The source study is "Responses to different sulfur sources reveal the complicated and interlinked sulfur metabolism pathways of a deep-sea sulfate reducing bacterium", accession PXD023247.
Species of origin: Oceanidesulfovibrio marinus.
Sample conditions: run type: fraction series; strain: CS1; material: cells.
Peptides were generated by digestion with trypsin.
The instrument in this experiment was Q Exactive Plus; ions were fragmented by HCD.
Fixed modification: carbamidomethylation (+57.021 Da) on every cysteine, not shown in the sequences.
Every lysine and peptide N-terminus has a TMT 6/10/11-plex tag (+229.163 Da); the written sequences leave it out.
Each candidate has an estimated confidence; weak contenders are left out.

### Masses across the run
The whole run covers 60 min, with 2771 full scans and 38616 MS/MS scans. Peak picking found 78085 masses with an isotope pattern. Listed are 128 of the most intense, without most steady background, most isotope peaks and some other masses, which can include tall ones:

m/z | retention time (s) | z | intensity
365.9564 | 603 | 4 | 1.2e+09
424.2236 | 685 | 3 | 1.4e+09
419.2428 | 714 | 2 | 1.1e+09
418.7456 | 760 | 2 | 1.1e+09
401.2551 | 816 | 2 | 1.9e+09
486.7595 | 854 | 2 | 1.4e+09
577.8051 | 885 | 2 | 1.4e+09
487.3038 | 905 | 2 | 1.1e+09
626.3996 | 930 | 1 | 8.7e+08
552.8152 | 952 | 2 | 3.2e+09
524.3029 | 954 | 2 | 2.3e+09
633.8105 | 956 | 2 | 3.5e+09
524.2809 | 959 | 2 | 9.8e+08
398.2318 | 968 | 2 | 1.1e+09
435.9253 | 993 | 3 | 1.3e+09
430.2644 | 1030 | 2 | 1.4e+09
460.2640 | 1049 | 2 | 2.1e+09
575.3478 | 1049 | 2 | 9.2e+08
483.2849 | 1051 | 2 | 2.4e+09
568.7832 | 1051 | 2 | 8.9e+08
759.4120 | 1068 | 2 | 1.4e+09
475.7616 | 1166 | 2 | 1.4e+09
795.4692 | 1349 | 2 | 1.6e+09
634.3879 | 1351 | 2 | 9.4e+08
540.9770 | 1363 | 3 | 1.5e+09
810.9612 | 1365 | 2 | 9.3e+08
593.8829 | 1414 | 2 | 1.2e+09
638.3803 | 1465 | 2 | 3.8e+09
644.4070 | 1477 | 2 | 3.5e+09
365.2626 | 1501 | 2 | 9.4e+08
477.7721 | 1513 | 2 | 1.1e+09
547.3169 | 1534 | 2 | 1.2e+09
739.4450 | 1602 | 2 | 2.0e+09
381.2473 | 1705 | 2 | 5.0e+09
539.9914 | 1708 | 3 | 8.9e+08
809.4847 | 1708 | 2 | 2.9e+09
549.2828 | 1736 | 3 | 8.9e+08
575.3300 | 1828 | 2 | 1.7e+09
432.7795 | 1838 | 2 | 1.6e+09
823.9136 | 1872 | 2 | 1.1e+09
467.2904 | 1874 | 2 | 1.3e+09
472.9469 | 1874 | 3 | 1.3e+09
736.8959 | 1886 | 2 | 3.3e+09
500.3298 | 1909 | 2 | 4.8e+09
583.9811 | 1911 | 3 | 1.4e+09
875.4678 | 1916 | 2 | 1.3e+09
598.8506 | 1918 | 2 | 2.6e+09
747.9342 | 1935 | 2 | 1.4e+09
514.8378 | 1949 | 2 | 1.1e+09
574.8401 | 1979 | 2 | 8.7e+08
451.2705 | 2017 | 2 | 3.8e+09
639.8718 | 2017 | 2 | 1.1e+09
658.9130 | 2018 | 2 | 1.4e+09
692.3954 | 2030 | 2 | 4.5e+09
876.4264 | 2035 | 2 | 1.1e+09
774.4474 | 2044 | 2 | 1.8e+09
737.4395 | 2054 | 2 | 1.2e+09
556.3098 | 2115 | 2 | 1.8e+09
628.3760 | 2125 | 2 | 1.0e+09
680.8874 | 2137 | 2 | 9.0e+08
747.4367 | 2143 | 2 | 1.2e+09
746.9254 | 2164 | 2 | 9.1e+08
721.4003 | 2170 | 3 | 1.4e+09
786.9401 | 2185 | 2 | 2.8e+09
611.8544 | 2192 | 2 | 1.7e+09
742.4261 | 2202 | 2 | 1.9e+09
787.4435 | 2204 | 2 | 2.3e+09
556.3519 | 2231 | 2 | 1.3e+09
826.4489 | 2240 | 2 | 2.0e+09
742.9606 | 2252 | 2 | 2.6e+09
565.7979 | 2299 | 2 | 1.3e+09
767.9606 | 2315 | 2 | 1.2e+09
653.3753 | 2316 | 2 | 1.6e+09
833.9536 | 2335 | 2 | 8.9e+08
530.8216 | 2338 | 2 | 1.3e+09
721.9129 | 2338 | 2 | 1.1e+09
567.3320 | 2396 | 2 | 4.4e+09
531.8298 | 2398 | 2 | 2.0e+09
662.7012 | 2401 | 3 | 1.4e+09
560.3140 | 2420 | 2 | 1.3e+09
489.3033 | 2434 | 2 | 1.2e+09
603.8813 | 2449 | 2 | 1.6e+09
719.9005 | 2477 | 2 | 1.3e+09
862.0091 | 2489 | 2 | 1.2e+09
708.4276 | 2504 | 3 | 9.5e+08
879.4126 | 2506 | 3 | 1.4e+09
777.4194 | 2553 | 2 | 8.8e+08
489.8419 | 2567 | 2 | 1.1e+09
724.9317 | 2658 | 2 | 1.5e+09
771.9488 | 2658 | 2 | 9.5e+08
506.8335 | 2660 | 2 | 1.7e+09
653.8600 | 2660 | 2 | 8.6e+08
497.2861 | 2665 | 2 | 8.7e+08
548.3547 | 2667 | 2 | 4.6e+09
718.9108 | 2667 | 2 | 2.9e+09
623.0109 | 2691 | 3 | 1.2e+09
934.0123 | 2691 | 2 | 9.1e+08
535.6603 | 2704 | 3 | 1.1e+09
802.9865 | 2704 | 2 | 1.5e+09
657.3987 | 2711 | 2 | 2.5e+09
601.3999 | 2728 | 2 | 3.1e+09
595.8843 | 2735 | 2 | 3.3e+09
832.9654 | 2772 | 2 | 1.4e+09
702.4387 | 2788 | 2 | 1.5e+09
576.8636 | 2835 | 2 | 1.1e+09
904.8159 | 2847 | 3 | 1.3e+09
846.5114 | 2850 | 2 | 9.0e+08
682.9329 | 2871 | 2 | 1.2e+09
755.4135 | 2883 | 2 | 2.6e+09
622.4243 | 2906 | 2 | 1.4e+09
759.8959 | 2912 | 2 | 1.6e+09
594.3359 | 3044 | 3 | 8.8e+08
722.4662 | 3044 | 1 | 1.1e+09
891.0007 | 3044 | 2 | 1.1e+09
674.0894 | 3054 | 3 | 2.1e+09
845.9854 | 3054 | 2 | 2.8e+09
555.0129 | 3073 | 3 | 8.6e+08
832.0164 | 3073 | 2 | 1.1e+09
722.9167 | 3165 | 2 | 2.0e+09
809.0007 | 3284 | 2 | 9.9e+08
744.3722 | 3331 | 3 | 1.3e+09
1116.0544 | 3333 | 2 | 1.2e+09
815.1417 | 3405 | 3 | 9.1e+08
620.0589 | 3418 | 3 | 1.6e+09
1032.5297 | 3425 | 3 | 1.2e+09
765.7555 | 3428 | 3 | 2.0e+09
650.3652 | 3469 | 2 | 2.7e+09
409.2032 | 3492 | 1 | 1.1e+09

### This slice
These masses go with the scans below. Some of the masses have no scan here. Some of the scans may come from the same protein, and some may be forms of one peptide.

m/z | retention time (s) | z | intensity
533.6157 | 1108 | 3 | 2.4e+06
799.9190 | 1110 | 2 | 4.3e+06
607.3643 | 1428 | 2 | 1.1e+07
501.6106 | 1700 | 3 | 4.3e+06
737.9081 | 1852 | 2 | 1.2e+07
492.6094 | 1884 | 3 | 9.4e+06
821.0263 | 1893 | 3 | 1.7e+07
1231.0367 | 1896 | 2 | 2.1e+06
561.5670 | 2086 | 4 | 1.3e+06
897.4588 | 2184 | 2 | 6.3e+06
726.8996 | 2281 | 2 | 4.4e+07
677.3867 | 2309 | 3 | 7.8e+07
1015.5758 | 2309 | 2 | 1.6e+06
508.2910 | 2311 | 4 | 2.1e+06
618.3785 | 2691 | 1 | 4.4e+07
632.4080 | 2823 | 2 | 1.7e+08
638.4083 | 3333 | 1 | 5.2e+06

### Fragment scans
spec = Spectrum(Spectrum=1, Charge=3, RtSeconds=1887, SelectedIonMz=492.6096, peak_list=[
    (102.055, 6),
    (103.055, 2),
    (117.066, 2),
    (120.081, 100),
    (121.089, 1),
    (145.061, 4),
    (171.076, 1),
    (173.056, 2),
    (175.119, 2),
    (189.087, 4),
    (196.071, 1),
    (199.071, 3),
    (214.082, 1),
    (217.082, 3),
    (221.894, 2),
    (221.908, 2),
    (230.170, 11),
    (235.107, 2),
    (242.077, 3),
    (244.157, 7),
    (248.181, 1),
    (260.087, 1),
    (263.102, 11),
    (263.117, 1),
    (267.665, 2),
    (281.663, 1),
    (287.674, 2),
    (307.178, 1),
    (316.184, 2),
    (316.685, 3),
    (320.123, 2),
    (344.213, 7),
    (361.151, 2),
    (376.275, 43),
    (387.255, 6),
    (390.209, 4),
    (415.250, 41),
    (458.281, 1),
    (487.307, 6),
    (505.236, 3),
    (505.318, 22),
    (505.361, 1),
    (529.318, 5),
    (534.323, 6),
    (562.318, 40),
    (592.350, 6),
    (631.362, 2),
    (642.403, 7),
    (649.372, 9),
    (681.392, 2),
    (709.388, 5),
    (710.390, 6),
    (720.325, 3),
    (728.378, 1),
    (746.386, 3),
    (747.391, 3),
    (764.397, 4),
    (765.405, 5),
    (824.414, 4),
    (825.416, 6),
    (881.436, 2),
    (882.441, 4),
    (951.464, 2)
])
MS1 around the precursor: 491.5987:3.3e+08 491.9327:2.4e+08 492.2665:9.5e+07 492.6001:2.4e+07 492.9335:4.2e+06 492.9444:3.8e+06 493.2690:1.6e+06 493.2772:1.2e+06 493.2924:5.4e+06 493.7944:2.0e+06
Peptide call: VEALISQDGASR via the M+1 peak
Conf.: 65%
From: P-type Zn(2+) transporter (DQK91_01210, A0A6P1ZMR0), if the peptide is right
Fragment matches:
ion	m/z
y1+	175.119
y4+	390.209
y5+	505.236
y7+	720.325
b2+	458.281
b3+	529.318
b4+	642.403
imm E	102.055
cleaved tag	230.170

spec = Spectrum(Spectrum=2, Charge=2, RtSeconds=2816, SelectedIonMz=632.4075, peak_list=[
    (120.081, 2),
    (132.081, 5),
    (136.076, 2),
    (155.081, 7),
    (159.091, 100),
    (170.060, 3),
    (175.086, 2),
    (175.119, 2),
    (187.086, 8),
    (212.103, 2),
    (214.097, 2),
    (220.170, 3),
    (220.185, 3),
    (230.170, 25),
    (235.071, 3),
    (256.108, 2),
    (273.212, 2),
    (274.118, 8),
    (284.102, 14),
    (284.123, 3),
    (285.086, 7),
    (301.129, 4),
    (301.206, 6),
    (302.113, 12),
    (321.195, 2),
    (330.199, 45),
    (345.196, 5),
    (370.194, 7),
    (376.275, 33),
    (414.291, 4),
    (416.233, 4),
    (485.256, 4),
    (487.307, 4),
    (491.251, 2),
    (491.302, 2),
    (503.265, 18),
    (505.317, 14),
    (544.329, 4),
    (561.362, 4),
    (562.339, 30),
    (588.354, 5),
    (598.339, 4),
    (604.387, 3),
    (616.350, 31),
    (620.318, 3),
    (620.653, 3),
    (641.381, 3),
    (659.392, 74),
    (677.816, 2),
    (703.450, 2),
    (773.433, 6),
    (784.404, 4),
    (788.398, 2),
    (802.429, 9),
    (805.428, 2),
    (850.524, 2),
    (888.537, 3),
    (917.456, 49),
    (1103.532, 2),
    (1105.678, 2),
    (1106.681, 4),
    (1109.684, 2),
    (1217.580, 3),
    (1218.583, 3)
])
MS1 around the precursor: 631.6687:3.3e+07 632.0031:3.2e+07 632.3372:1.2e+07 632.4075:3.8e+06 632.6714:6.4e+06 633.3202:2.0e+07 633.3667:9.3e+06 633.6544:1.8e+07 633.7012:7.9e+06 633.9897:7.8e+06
Peptide call: ALFVIDK
Conf.: 90%
From: Peroxiredoxin (E8L03_16050, A0ABX6NI79)
Fragment matches:
ion	m/z
y1+	376.275
y2+	491.302
y3+	604.387
y4+	703.450
y5+	850.524
b1+	301.206
b2+	414.291
b3+	561.362
b6+	888.537
a1+	273.212
imm F	120.081
cleaved tag	230.170

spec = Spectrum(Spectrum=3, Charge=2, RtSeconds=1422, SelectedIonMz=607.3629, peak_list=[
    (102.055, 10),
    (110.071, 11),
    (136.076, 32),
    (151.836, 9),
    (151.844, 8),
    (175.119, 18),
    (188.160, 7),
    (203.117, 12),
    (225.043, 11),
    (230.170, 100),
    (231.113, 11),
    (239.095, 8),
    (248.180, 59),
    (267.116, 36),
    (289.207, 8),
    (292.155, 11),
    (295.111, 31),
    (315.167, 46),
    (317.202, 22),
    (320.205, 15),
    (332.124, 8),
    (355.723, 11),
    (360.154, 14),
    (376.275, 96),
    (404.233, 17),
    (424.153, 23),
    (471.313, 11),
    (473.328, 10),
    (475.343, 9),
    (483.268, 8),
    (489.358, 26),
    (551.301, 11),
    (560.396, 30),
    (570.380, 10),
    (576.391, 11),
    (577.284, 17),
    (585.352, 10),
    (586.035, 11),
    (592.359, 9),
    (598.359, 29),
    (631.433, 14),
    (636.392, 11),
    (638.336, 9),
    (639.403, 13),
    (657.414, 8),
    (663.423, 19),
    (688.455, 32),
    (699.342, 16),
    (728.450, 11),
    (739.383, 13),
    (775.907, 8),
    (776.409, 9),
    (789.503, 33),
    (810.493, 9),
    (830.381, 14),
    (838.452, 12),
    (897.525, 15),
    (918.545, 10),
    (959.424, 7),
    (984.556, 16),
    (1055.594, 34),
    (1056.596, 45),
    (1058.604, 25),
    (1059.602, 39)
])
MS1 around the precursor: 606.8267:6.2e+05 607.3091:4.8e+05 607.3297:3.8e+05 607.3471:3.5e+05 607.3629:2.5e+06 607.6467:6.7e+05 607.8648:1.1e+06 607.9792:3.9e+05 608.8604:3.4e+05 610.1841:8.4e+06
Peptide call: SSFSTVK
Conf.: 99%
From: Uncharacterized protein (DQK91_10070, A0A6P1ZGU1)
Fragment matches:
ion	m/z
y1+	376.275
y2+	475.343
y3+	576.391
y4+	663.423
y5+	810.493
y6+	897.525
b1+	317.202
b2+	404.233
b3+	551.301
b4+	638.336
b5+	739.383
b6+	838.452
a1+	289.207
prec-H2O++	598.359
cleaved tag	230.170

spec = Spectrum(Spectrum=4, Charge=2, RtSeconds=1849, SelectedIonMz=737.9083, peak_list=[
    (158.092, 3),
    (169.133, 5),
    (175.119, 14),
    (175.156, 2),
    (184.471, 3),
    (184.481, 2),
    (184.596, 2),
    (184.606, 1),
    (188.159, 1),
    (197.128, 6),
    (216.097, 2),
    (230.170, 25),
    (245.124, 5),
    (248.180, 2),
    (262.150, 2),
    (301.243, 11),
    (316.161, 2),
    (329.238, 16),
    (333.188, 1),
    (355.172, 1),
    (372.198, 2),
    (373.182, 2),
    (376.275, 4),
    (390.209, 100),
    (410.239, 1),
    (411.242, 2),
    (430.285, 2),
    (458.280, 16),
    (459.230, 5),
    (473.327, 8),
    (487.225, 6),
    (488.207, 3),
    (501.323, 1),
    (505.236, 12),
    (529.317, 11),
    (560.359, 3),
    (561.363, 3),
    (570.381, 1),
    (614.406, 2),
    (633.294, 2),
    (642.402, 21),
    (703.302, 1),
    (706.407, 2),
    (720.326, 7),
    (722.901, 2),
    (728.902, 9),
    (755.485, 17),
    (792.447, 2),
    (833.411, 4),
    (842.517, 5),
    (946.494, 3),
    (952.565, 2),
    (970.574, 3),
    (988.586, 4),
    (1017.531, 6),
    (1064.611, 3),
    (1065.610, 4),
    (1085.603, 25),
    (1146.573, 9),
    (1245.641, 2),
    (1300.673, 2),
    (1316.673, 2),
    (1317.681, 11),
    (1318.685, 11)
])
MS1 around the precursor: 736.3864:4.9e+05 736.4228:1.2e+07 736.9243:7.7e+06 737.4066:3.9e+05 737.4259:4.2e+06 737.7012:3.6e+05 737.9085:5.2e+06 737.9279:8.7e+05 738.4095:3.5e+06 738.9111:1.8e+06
Peptide call: VEALISQDGASR
Conf.: 99%
From: P-type Zn(2+) transporter (DQK91_01210, A0A6P1ZMR0)
Fragment matches:
ion	m/z
y1+	175.119
y2+	262.150
y3+	333.188
y4+	390.209
y5+	505.236
y6+	633.294
y7+	720.326
y8+	833.411
y9+	946.494
y10+	1017.531
y11+	1146.573
b1+	329.238
b2+	458.280
b3+	529.317
b4+	642.402
b5+	755.485
b6+	842.517
b7+	970.574
b8+	1085.603
y1-NH3+	158.092
y2-NH3+	245.124
y3-NH3+	316.161
y4-H2O+	372.198
y4-NH3+	373.182
y5-H2O+	487.225
y5-NH3+	488.207
y7-NH3+	703.302
b7-H2O+	952.565
a1+	301.243
a2+	430.285
a3+	501.323
a4+	614.406
prec-H2O++	728.902
internal-SQ	216.097
cleaved tag	230.170

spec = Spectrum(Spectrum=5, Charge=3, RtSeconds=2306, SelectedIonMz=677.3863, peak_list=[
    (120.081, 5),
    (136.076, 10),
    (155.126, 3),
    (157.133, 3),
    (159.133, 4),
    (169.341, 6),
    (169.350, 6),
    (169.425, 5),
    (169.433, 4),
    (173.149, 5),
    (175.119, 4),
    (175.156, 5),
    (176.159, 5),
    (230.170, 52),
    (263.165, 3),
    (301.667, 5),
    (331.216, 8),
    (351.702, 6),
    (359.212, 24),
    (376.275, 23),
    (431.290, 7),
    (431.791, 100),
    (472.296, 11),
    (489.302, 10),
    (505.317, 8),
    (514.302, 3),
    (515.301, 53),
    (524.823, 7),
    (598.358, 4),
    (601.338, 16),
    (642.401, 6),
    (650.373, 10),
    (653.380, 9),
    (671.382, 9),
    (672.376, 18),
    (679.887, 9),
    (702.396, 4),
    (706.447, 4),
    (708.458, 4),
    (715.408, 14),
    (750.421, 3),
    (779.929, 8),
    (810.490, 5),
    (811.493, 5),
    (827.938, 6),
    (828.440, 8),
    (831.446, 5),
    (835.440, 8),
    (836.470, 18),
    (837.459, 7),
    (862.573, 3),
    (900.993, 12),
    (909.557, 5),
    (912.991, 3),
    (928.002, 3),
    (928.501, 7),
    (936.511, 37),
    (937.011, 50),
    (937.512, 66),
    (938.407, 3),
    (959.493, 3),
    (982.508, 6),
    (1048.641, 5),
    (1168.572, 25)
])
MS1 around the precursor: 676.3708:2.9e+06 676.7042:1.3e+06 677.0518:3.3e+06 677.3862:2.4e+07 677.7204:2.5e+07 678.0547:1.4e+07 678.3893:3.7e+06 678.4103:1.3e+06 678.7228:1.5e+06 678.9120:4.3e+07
Peptide call: ELEAYFADKEK
Conf.: 99%
From: Adhesin (DQK91_06585, A0A6P1ZI98)
Fragment matches:
ion	m/z
y1+	376.275
y2+	505.317
y3+	862.573
y3++	431.791
y4++	489.302
y5+	1048.641
y5++	524.823
y6++	598.358
y7++	679.887
y8++	715.408
y9++	779.929
y10++	836.470
b1+	359.212
b2+	472.296
b3+	601.338
b4+	672.376
b5+	835.440
b6+	982.508
b8+	1168.572
b10++	827.938
a1+	331.216
prec-H2O+++	671.382
imm F	120.081
imm Y	136.076
cleaved tag	230.170
b10++ 13C	828.440

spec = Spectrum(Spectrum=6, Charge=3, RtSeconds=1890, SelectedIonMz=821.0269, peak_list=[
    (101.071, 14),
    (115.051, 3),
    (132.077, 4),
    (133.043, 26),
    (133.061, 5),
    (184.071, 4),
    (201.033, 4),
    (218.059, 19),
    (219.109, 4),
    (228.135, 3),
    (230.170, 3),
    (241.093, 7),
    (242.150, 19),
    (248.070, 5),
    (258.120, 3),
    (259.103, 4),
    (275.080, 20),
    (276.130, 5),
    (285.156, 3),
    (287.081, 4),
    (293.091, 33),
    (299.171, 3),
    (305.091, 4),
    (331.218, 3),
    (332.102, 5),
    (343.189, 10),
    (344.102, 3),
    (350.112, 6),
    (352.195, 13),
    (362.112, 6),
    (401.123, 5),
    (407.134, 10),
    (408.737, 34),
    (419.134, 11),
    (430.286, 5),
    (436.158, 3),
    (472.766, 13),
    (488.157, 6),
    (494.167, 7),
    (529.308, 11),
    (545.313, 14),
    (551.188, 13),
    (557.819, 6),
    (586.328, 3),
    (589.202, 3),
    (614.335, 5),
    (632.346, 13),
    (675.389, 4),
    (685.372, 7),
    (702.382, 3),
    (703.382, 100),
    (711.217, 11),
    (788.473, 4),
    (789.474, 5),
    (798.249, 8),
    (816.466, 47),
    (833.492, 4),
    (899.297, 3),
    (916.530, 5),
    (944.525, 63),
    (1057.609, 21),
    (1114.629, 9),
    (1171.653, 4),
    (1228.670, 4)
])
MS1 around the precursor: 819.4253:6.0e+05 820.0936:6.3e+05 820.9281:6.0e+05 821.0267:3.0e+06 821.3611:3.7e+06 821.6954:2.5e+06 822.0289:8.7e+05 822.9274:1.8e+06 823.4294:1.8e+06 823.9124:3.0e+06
Peptide call: TVDSALQLGGGSCSTSCGSGGCGG
Conf.: 99%
From: Adhesin (DQK91_06585, A0A6P1ZI98)
Fragment matches:
ion	m/z
y2+	133.061
y3+	293.091
y4+	350.112
y5+	407.134
y6+	494.167
y7+	551.188
y8+	711.217
y9+	798.249
y10+	899.297
b1+	331.218
b2+	430.286
b3+	545.313
b4+	632.346
b5+	703.382
b6+	816.466
b7+	944.525
b8+	1057.609
b9+	1114.629
b10+	1171.653
b11+	1228.670
y2-H2O+	115.051
y3-H2O+	275.080
y4-H2O+	332.102
b4-H2O+	614.335
b5-H2O+	685.372
a5+	675.389
a6+	788.473
a7+	916.530
internal-CG	218.059
internal-LGG	228.135
internal-LQ	242.150
internal-SC	248.070
internal-GGGS	259.103
internal-LGGG	285.156
internal-GSC-H2O	287.081
internal-QLG	299.171
internal-GSC	305.091
internal-GGSC	362.112
imm Q	101.071
imm C(cam)	133.043
cleaved tag	230.170

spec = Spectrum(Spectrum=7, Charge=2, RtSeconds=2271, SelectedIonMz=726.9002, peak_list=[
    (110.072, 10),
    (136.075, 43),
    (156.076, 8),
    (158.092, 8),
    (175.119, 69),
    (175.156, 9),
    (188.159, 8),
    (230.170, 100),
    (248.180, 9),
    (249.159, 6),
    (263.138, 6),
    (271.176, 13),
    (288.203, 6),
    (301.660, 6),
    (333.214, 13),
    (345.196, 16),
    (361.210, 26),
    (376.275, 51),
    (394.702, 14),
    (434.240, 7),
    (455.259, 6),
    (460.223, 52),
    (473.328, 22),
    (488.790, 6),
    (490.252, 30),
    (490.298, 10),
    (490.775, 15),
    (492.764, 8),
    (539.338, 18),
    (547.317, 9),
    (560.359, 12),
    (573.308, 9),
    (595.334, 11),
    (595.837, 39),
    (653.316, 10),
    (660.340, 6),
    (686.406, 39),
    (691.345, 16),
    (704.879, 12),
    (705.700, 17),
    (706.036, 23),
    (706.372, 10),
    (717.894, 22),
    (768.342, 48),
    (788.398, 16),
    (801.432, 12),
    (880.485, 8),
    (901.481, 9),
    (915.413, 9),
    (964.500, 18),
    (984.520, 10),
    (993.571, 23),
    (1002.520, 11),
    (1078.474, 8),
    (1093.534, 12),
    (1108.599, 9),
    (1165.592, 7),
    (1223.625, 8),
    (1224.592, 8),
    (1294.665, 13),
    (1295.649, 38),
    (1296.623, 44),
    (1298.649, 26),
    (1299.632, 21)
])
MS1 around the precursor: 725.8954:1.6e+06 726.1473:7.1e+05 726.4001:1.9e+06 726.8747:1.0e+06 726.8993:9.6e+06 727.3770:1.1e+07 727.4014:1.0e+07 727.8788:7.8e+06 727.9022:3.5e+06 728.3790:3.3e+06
Peptide call: DDLSQLTYIR
Conf.: 99%
From: P-type Zn(2+) transporter (DQK91_01210, A0A6P1ZMR0)
Fragment matches:
ion	m/z
y1+	175.119
y2+	288.203
y7+	880.485
y8+	993.571
y9+	1108.599
b1+	345.196
b2+	460.223
b3+	573.308
b4+	660.340
b5+	788.398
b6+	901.481
b7+	1002.520
b8+	1165.592
y1-NH3+	158.092
y2-NH3+	271.176
y3-NH3+	434.240
b7-H2O+	984.520
prec-H2O++	717.894
imm Y	136.075
cleaved tag	230.170
Probably co-isolated: MEYDFYK, charge 2, m/z 727.38; its peaks: y1+ 376.275, b2+ 490.252, y2+ 539.338, b3+ 653.316, y3+ 686.406, b4+ 768.342, y4+ 801.432, b5+ 915.413, y5+ 964.500, b6+ 1078.474, y6+ 1093.534

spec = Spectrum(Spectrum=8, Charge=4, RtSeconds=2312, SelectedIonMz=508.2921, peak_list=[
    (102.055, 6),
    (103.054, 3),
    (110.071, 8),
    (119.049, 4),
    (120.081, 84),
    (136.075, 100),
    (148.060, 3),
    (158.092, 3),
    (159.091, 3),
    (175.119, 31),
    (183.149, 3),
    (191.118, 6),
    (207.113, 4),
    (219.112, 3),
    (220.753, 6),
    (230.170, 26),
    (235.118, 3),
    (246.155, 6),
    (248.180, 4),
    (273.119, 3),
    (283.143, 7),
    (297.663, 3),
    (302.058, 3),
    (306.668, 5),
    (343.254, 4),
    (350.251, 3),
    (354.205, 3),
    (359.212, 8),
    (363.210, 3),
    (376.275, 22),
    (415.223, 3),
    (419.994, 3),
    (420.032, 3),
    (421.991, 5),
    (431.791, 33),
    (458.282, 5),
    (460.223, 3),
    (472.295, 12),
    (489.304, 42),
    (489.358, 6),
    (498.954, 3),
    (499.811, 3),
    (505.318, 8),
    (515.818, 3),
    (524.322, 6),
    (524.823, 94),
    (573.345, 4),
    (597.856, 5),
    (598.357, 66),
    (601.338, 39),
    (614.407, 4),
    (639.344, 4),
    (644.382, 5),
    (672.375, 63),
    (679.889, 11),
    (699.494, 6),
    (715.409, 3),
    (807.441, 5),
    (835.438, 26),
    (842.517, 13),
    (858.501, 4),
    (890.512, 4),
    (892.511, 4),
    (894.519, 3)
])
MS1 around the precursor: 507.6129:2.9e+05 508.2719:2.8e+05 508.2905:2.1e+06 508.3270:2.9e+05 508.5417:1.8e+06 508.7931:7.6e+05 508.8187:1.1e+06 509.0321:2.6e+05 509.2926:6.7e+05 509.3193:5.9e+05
The same neutral mass as scan 5, in a different charge state and at about the same time. Recurring here: scan 5's y1+, y2+, y3++, y4++, y5++, y6++, y7++ and y8++.
Peptide call: ELEAYFADKEK
Conf.: 99%
From: Adhesin (DQK91_06585, A0A6P1ZI98)
Fragment matches:
ion	m/z
y1+	376.275
y2+	505.318
y3++	431.791
y4++	489.304
y5++	524.823
y6++	598.357
y7++	679.889
y8++	715.409
b1+	359.212
b2+	472.295
b3+	601.338
b4+	672.375
b5+	835.438
y5-H2O++	515.818
a3+	573.345
a4+	644.382
a5+	807.441
internal-FA-CO	191.118
internal-FA	219.112
imm E	102.055
imm F	120.081
imm Y	136.075
cleaved tag	230.170

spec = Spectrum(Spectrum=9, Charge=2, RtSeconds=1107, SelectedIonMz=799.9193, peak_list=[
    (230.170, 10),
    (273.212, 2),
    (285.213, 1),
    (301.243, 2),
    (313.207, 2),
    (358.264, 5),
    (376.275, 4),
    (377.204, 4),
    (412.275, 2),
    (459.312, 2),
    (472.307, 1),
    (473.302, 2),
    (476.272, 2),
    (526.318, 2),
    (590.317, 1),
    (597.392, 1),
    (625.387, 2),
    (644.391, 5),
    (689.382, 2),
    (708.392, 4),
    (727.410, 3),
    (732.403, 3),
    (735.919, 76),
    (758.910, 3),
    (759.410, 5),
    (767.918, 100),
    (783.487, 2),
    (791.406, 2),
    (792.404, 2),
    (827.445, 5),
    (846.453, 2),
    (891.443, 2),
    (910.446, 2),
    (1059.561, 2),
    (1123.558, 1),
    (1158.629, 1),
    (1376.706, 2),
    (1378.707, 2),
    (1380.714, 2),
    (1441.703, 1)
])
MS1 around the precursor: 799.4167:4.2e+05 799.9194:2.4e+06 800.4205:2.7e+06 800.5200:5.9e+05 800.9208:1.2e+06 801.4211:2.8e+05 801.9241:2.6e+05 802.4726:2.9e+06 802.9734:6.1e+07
Peptide call: M[Oxidation]VNVSDNAM[Oxidation]K
Conf.: 90%
From: Adhesin (DQK91_06585, A0A6P1ZI98)
Fragment matches:
ion	m/z
y1+	376.275
y4+	708.392
y6+	910.446
y8+	1123.558
b1+	377.204
b2+	476.272
b3+	590.317
b4+	689.382
b6+	891.443
y1-H2O+	358.264
y2-CH4SO+	459.312
y4-CH4SO+	644.391
y6-CH4SO+	846.453
y8-CH4SO+	1059.561
y9-CH4SO+	1158.629
b2-CH4SO+	412.275
b3-CH4SO+	526.318
b4-CH4SO+	625.387
b6-CH4SO+	827.445
prec-CH4SO++	767.918
prec-NH3++	791.406
cleaved tag	230.170

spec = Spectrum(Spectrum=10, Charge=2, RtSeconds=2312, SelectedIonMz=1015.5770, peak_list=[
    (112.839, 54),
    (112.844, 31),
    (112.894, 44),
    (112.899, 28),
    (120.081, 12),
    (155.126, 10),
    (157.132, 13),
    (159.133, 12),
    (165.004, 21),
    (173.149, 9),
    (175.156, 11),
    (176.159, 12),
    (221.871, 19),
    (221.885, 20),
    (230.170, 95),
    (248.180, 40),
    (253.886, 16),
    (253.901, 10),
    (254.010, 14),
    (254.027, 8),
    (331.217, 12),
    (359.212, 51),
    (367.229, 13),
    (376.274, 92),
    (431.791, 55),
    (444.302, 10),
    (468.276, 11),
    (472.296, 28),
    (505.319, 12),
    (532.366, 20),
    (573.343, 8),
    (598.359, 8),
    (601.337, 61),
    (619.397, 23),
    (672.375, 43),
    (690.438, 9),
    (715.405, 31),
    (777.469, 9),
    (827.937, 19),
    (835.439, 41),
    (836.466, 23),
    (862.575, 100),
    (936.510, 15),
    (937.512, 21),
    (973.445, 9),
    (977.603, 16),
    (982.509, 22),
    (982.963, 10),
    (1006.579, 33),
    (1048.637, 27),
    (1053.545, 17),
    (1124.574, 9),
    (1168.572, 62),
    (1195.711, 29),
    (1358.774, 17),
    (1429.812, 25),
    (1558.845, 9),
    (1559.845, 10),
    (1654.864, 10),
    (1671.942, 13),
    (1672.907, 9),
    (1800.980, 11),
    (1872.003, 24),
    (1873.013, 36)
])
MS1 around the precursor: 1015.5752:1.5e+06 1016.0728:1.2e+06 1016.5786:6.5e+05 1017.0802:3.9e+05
Same neutral mass as scan 8, at another charge and at about the same time. The peaks in common include scan 8's b2+, b3+, b4+, b5+, y1+, y2+, y6++ and y8++.
Peptide call: ELEAYFADKEK
Conf.: 99%
From: Adhesin (DQK91_06585, A0A6P1ZI98)
Fragment matches:
ion	m/z
y1+	376.274
y2+	505.319
y3+	862.575
y4+	977.603
y5+	1048.637
y6+	1195.711
y6++	598.359
y7+	1358.774
y8+	1429.812
y8++	715.405
y9+	1558.845
y10+	1671.942
y10++	836.466
b1+	359.212
b2+	472.296
b3+	601.337
b4+	672.375
b5+	835.439
b6+	982.509
b7+	1053.545
b8+	1168.572
b10+	1654.864
b10++	827.937
a1+	331.217
a2+	444.302
a3+	573.343
prec-H2O++	1006.579
imm F	120.081
cleaved tag	230.170
y9+ 13C	1559.845

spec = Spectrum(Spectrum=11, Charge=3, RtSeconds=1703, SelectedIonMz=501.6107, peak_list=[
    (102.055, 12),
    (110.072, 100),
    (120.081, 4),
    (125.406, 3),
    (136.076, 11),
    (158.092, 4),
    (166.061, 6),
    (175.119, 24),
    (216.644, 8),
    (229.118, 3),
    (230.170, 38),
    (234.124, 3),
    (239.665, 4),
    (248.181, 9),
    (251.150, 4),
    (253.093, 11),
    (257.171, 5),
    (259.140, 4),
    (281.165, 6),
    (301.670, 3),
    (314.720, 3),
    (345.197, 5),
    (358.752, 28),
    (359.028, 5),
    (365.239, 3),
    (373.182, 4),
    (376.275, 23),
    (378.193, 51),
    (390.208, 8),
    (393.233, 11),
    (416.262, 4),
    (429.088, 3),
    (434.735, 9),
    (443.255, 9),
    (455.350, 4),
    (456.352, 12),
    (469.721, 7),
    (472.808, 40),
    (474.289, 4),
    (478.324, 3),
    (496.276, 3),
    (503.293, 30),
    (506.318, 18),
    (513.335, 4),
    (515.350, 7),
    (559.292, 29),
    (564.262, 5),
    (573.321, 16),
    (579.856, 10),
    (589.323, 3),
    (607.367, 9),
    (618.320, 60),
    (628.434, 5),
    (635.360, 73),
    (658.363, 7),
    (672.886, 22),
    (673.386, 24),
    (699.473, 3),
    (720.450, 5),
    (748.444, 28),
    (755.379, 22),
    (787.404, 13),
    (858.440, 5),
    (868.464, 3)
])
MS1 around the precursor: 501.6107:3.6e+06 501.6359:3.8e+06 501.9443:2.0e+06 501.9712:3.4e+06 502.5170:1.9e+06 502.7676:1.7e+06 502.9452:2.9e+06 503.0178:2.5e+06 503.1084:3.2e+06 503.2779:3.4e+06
Peptide call: YIEIHDINTR
Conf.: 99%
From: Peroxiredoxin (E8L03_16050, A0ABX6NI79)
Fragment matches:
ion	m/z
y1+	175.119
y3+	390.208
y4+	503.293
y5+	618.320
y6+	755.379
y6++	378.193
y7+	868.464
y7++	434.735
b1+	393.233
b2+	506.318
b3+	635.360
b4+	748.444
b5++	443.255
y1-NH3+	158.092
y2-NH3+	259.140
y3-NH3+	373.182
a1+	365.239
a2+	478.324
a3+	607.367
a4+	720.450
internal-DI	229.118
internal-IH	251.150
internal-HD	253.093
imm E	102.055
imm H	110.072
imm Y	136.076
cleaved tag	230.170

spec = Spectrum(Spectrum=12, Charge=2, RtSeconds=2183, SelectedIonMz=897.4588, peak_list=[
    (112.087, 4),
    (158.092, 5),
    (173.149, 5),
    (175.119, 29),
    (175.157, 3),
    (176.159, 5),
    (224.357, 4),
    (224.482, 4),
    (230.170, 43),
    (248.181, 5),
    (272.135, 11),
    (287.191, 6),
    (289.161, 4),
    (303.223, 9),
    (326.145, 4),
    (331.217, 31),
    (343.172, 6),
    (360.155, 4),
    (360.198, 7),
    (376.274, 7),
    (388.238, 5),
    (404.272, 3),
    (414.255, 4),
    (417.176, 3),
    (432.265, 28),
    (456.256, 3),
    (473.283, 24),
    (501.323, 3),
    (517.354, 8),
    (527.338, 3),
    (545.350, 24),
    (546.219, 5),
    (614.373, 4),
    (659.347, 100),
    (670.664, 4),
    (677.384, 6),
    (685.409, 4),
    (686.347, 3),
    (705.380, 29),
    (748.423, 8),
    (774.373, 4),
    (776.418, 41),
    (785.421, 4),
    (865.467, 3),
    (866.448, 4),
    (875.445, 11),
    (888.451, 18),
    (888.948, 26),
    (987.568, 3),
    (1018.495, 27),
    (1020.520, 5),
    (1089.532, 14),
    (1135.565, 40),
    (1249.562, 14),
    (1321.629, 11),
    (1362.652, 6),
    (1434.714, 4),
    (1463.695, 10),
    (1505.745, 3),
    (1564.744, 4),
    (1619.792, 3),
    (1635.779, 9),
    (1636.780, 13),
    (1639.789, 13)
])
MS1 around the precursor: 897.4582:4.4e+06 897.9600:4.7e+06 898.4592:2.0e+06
Peptide call: TTLCAPFDGEIANR
Conf.: 99%
From: Uncharacterized protein (DQK91_10070, A0A6P1ZGU1)
Fragment matches:
ion	m/z
y1+	175.119
y2+	289.161
y3+	360.198
y4+	473.283
y6+	659.347
y7+	774.373
y9+	1018.495
y10+	1089.532
y11+	1249.562
y12+	1362.652
y13+	1463.695
b1+	331.217
b2+	432.265
b3+	545.350
b4+	705.380
b5+	776.418
b8+	1135.565
b10+	1321.629
b11+	1434.714
b12+	1505.745
b13+	1619.792
y1-NH3+	158.092
y2-NH3+	272.135
y3-NH3+	343.172
y4-NH3+	456.256
b2-H2O+	414.255
b3-H2O+	527.338
a1+	303.223
a2+	404.272
a3+	517.354
a4+	677.384
a5+	748.423
prec-H2O++	888.451
prec-NH3++	888.948
internal-PFD	360.155
internal-PFDG	417.176
internal-PFDGE	546.219
imm R-NH3	112.087
cleaved tag	230.170

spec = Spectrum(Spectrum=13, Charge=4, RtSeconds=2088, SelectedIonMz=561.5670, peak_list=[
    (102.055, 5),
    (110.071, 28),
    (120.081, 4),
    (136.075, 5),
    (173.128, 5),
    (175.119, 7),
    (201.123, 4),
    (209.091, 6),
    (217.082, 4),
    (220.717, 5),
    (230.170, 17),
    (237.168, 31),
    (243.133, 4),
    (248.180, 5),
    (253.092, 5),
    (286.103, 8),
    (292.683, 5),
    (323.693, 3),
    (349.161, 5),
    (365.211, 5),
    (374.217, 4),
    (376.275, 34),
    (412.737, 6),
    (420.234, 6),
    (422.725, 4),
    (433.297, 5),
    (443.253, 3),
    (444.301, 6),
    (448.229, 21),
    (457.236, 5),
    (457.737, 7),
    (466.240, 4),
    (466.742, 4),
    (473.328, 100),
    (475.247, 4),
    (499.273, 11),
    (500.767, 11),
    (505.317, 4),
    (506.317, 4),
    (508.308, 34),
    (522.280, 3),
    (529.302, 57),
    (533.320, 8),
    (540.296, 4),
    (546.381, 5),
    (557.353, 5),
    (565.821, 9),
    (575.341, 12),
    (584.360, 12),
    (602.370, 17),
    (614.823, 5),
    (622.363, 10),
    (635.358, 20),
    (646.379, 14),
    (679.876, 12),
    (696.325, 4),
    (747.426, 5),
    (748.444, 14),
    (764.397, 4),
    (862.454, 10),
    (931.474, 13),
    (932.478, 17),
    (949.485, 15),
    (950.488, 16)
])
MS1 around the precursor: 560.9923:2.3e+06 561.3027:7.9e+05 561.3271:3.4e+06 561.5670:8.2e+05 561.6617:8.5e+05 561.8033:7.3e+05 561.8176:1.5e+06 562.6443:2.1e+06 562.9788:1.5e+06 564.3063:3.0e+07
Compared with scan 11, the neutral mass is about 740.43 Da heavier. The peaks in common include scan 11's b2+, b3+, b4+ and b5++.
Peptide call: YIEIHDIN[Deamidated]TRPDLGK
Conf.: 99%
From: Peroxiredoxin (E8L03_16050, A0ABX6NI79)
Fragment matches:
ion	m/z
y1+	376.275
y2+	433.297
y3+	546.381
y7++	508.308
y8++	565.821
y9++	622.363
y10++	679.876
y11+++	499.273
b2+	506.317
b3+	635.358
b4+	748.444
b5++	443.253
b6++	500.767
b8++	614.823
imm E	102.055
imm H	110.071
imm Y	136.075
cleaved tag	230.170

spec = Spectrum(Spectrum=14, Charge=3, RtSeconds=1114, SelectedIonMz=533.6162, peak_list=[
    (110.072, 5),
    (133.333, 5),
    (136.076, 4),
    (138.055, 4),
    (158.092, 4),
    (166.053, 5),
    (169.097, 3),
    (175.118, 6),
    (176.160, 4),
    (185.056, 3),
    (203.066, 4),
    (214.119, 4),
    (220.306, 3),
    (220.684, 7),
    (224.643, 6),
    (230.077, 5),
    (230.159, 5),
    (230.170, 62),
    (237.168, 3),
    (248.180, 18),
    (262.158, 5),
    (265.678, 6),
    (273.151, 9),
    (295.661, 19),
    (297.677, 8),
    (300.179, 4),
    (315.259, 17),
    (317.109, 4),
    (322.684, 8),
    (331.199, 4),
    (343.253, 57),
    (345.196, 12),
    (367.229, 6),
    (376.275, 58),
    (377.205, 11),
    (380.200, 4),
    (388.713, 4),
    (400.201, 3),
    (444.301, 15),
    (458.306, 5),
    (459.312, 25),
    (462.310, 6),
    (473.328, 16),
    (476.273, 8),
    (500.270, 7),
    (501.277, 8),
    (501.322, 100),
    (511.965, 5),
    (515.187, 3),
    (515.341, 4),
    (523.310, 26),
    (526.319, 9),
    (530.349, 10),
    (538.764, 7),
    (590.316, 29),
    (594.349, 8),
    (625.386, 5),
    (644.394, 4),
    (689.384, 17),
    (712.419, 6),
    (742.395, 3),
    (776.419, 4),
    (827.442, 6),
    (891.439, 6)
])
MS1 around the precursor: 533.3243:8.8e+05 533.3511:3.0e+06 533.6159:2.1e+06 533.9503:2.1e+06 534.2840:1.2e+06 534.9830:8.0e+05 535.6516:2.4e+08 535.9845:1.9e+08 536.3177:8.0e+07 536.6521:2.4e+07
Same neutral mass as scan 9, at another charge and at about the same time. Recurring here: that scan's b1+, b2+, b3+, b4+, b6+ and y1+.
Peptide call: M[Oxidation]VNVSDNAM[Oxidation]K
Conf.: 99%
From: Adhesin (DQK91_06585, A0A6P1ZI98)
Fragment matches:
ion	m/z
y1+	376.275
y2+	523.310
y2++	262.158
y3+	594.349
y3++	297.677
b1+	377.205
b2+	476.273
b3+	590.316
b4+	689.384
b5+	776.419
b6+	891.439
y2-CH4SO+	459.312
y2-CH4SO++	230.159
y3-CH4SO+	530.349
y3-CH4SO++	265.678
y4-CH4SO+	644.394
b3-CH4SO+	526.319
b4-CH4SO+	625.386
b5-CH4SO+	712.419
b6-CH4SO+	827.442
internal-SDN	317.109
cleaved tag	230.170

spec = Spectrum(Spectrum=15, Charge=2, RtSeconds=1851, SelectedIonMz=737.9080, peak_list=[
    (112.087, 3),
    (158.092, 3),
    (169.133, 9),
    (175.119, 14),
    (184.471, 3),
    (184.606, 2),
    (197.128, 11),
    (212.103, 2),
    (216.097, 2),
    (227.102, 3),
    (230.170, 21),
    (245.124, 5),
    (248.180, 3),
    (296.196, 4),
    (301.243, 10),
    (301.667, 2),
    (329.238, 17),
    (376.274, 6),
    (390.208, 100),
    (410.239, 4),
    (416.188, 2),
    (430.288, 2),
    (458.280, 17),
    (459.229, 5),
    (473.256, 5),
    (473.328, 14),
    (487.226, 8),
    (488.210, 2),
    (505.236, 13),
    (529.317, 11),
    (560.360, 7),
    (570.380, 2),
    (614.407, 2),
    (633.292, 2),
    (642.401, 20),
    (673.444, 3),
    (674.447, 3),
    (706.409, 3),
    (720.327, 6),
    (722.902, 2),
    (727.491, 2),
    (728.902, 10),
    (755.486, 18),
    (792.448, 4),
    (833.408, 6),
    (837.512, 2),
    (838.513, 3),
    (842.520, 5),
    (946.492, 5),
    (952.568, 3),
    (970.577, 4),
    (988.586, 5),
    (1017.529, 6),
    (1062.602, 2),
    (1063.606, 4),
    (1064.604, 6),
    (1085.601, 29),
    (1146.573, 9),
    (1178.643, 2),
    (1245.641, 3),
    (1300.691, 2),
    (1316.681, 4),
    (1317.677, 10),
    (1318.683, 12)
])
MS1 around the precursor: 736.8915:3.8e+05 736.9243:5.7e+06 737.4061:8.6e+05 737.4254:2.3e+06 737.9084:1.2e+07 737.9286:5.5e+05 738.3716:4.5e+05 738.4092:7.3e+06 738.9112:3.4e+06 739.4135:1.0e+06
The same precursor as scan 4 and at about the same time. Shared peaks include that scan's y4+, y5+, y6+, y7+, y8+, y9+, y10+ and y11+.
Peptide call: VEALISQDGASR
Conf.: 99%
From: P-type Zn(2+) transporter (DQK91_01210, A0A6P1ZMR0)
Fragment matches:
ion	m/z
y1+	175.119
y4+	390.208
y5+	505.236
y6+	633.292
y7+	720.327
y8+	833.408
y9+	946.492
y10+	1017.529
y11+	1146.573
b1+	329.238
b2+	458.280
b3+	529.317
b4+	642.401
b5+	755.486
b6+	842.520
b7+	970.577
b8+	1085.601
b11+	1300.691
y1-NH3+	158.092
y2-NH3+	245.124
y5-H2O+	487.226
y5-NH3+	488.210
b7-H2O+	952.568
a1+	301.243
a2+	430.288
a4+	614.407
a5+	727.491
prec-H2O++	728.902
internal-SQ	216.097
imm R-NH3	112.087
cleaved tag	230.170

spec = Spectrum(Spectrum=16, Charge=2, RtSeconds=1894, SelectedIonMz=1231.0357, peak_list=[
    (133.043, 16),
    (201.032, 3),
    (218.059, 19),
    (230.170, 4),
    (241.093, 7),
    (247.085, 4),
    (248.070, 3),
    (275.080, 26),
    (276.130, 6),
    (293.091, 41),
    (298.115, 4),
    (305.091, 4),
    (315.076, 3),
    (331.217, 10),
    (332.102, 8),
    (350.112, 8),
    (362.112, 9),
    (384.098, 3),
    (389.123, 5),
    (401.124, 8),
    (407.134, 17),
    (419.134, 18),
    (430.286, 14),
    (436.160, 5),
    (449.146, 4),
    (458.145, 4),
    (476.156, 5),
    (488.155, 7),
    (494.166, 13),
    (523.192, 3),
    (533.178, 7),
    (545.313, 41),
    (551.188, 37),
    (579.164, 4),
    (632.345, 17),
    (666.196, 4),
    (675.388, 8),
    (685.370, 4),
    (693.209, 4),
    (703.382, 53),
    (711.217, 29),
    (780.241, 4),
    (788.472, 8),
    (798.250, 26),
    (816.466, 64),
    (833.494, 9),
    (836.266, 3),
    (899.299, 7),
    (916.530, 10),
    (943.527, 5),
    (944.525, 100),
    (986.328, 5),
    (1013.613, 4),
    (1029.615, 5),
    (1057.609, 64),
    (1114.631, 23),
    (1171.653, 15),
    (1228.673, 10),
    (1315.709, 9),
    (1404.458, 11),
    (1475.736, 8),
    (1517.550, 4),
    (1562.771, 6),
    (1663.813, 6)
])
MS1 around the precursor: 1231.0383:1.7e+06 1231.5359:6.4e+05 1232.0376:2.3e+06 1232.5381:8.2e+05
The same neutral mass as scan 6, in a different charge state and at about the same time. Recurring here: scan 6's y3+, y4+, y5+, y6+, y7+, y8+, y9+ and y10+.
Peptide call: TVDSALQLGGGSCSTSCGSGGCGG
Conf.: 99%
From: Adhesin (DQK91_06585, A0A6P1ZI98)
Fragment matches:
ion	m/z
y3+	293.091
y4+	350.112
y5+	407.134
y6+	494.166
y7+	551.188
y8+	711.217
y9+	798.250
y10+	899.299
y11+	986.328
y16+	1404.458
y17+	1517.550
b1+	331.217
b2+	430.286
b3+	545.313
b4+	632.345
b5+	703.382
b6+	816.466
b7+	944.525
b8+	1057.609
b9+	1114.631
b10+	1171.653
b11+	1228.673
b12+	1315.709
b13+	1475.736
b14+	1562.771
b15+	1663.813
y3-H2O+	275.080
y4-H2O+	332.102
y6-H2O+	476.156
y7-H2O+	533.178
y8-H2O+	693.209
y9-H2O+	780.241
b5-H2O+	685.370
a5+	675.388
a6+	788.472
a7+	916.530
a8+	1029.615
internal-CG	218.059
internal-SC	248.070
internal-GSC	305.091
internal-GGSC	362.112
imm C(cam)	133.043
cleaved tag	230.170

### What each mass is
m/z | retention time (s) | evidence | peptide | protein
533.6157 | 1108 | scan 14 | M[Oxidation]VNVSDNAM[Oxidation]K | Adhesin (A0A6P1ZI98)
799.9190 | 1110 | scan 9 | M[Oxidation]VNVSDNAM[Oxidation]K | Adhesin (A0A6P1ZI98)
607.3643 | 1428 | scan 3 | SSFSTVK | Uncharacterized protein (A0A6P1ZGU1)
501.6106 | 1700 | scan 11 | YIEIHDINTR | Peroxiredoxin (A0ABX6NI79)
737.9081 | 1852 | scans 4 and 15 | VEALISQDGASR | P-type Zn(2+) transporter (A0A6P1ZMR0)
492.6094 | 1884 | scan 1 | VEALISQDGASR via the M+1 peak (uncertain) | P-type Zn(2+) transporter (A0A6P1ZMR0), if the peptide is right
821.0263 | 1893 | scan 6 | TVDSALQLGGGSCSTSCGSGGCGG | Adhesin (A0A6P1ZI98)
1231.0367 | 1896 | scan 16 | TVDSALQLGGGSCSTSCGSGGCGG | Adhesin (A0A6P1ZI98)
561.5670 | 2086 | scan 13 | YIEIHDIN[Deamidated]TRPDLGK | Peroxiredoxin (A0ABX6NI79)
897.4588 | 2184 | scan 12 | TTLCAPFDGEIANR | Uncharacterized protein (A0A6P1ZGU1)
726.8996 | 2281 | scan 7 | DDLSQLTYIR | P-type Zn(2+) transporter (A0A6P1ZMR0)
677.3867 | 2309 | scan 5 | ELEAYFADKEK | Adhesin (A0A6P1ZI98)
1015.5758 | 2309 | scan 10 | ELEAYFADKEK | Adhesin (A0A6P1ZI98)
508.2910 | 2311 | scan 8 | ELEAYFADKEK | Adhesin (A0A6P1ZI98)
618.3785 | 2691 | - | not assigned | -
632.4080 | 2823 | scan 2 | ALFVIDK | Peroxiredoxin (A0ABX6NI79)
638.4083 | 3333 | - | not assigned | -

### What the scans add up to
- Scans 2, 11 and 13: 3 peptides of Peroxiredoxin (E8L03_16050, A0ABX6NI79). These scans cover residues 169-175 and 181-195 of its 207 residues.
- Scans 3 and 12: 2 peptides of Uncharacterized protein (DQK91_10070, A0A6P1ZGU1). These scans cover residues 177-183 and 224-237 of its 480 residues.
- Scans 4, 7 and 15: 2 peptides of P-type Zn(2+) transporter (DQK91_01210, A0A6P1ZMR0). These scans cover residues 432-443 and 655-664 of its 730 residues. Scan 1 may belong here too.
- Scans 5, 6, 8, 9, 10, 14 and 16: 3 peptides of Adhesin (DQK91_06585, A0A6P1ZI98). These scans cover residues 1-21 and 82-105 of its 105 residues.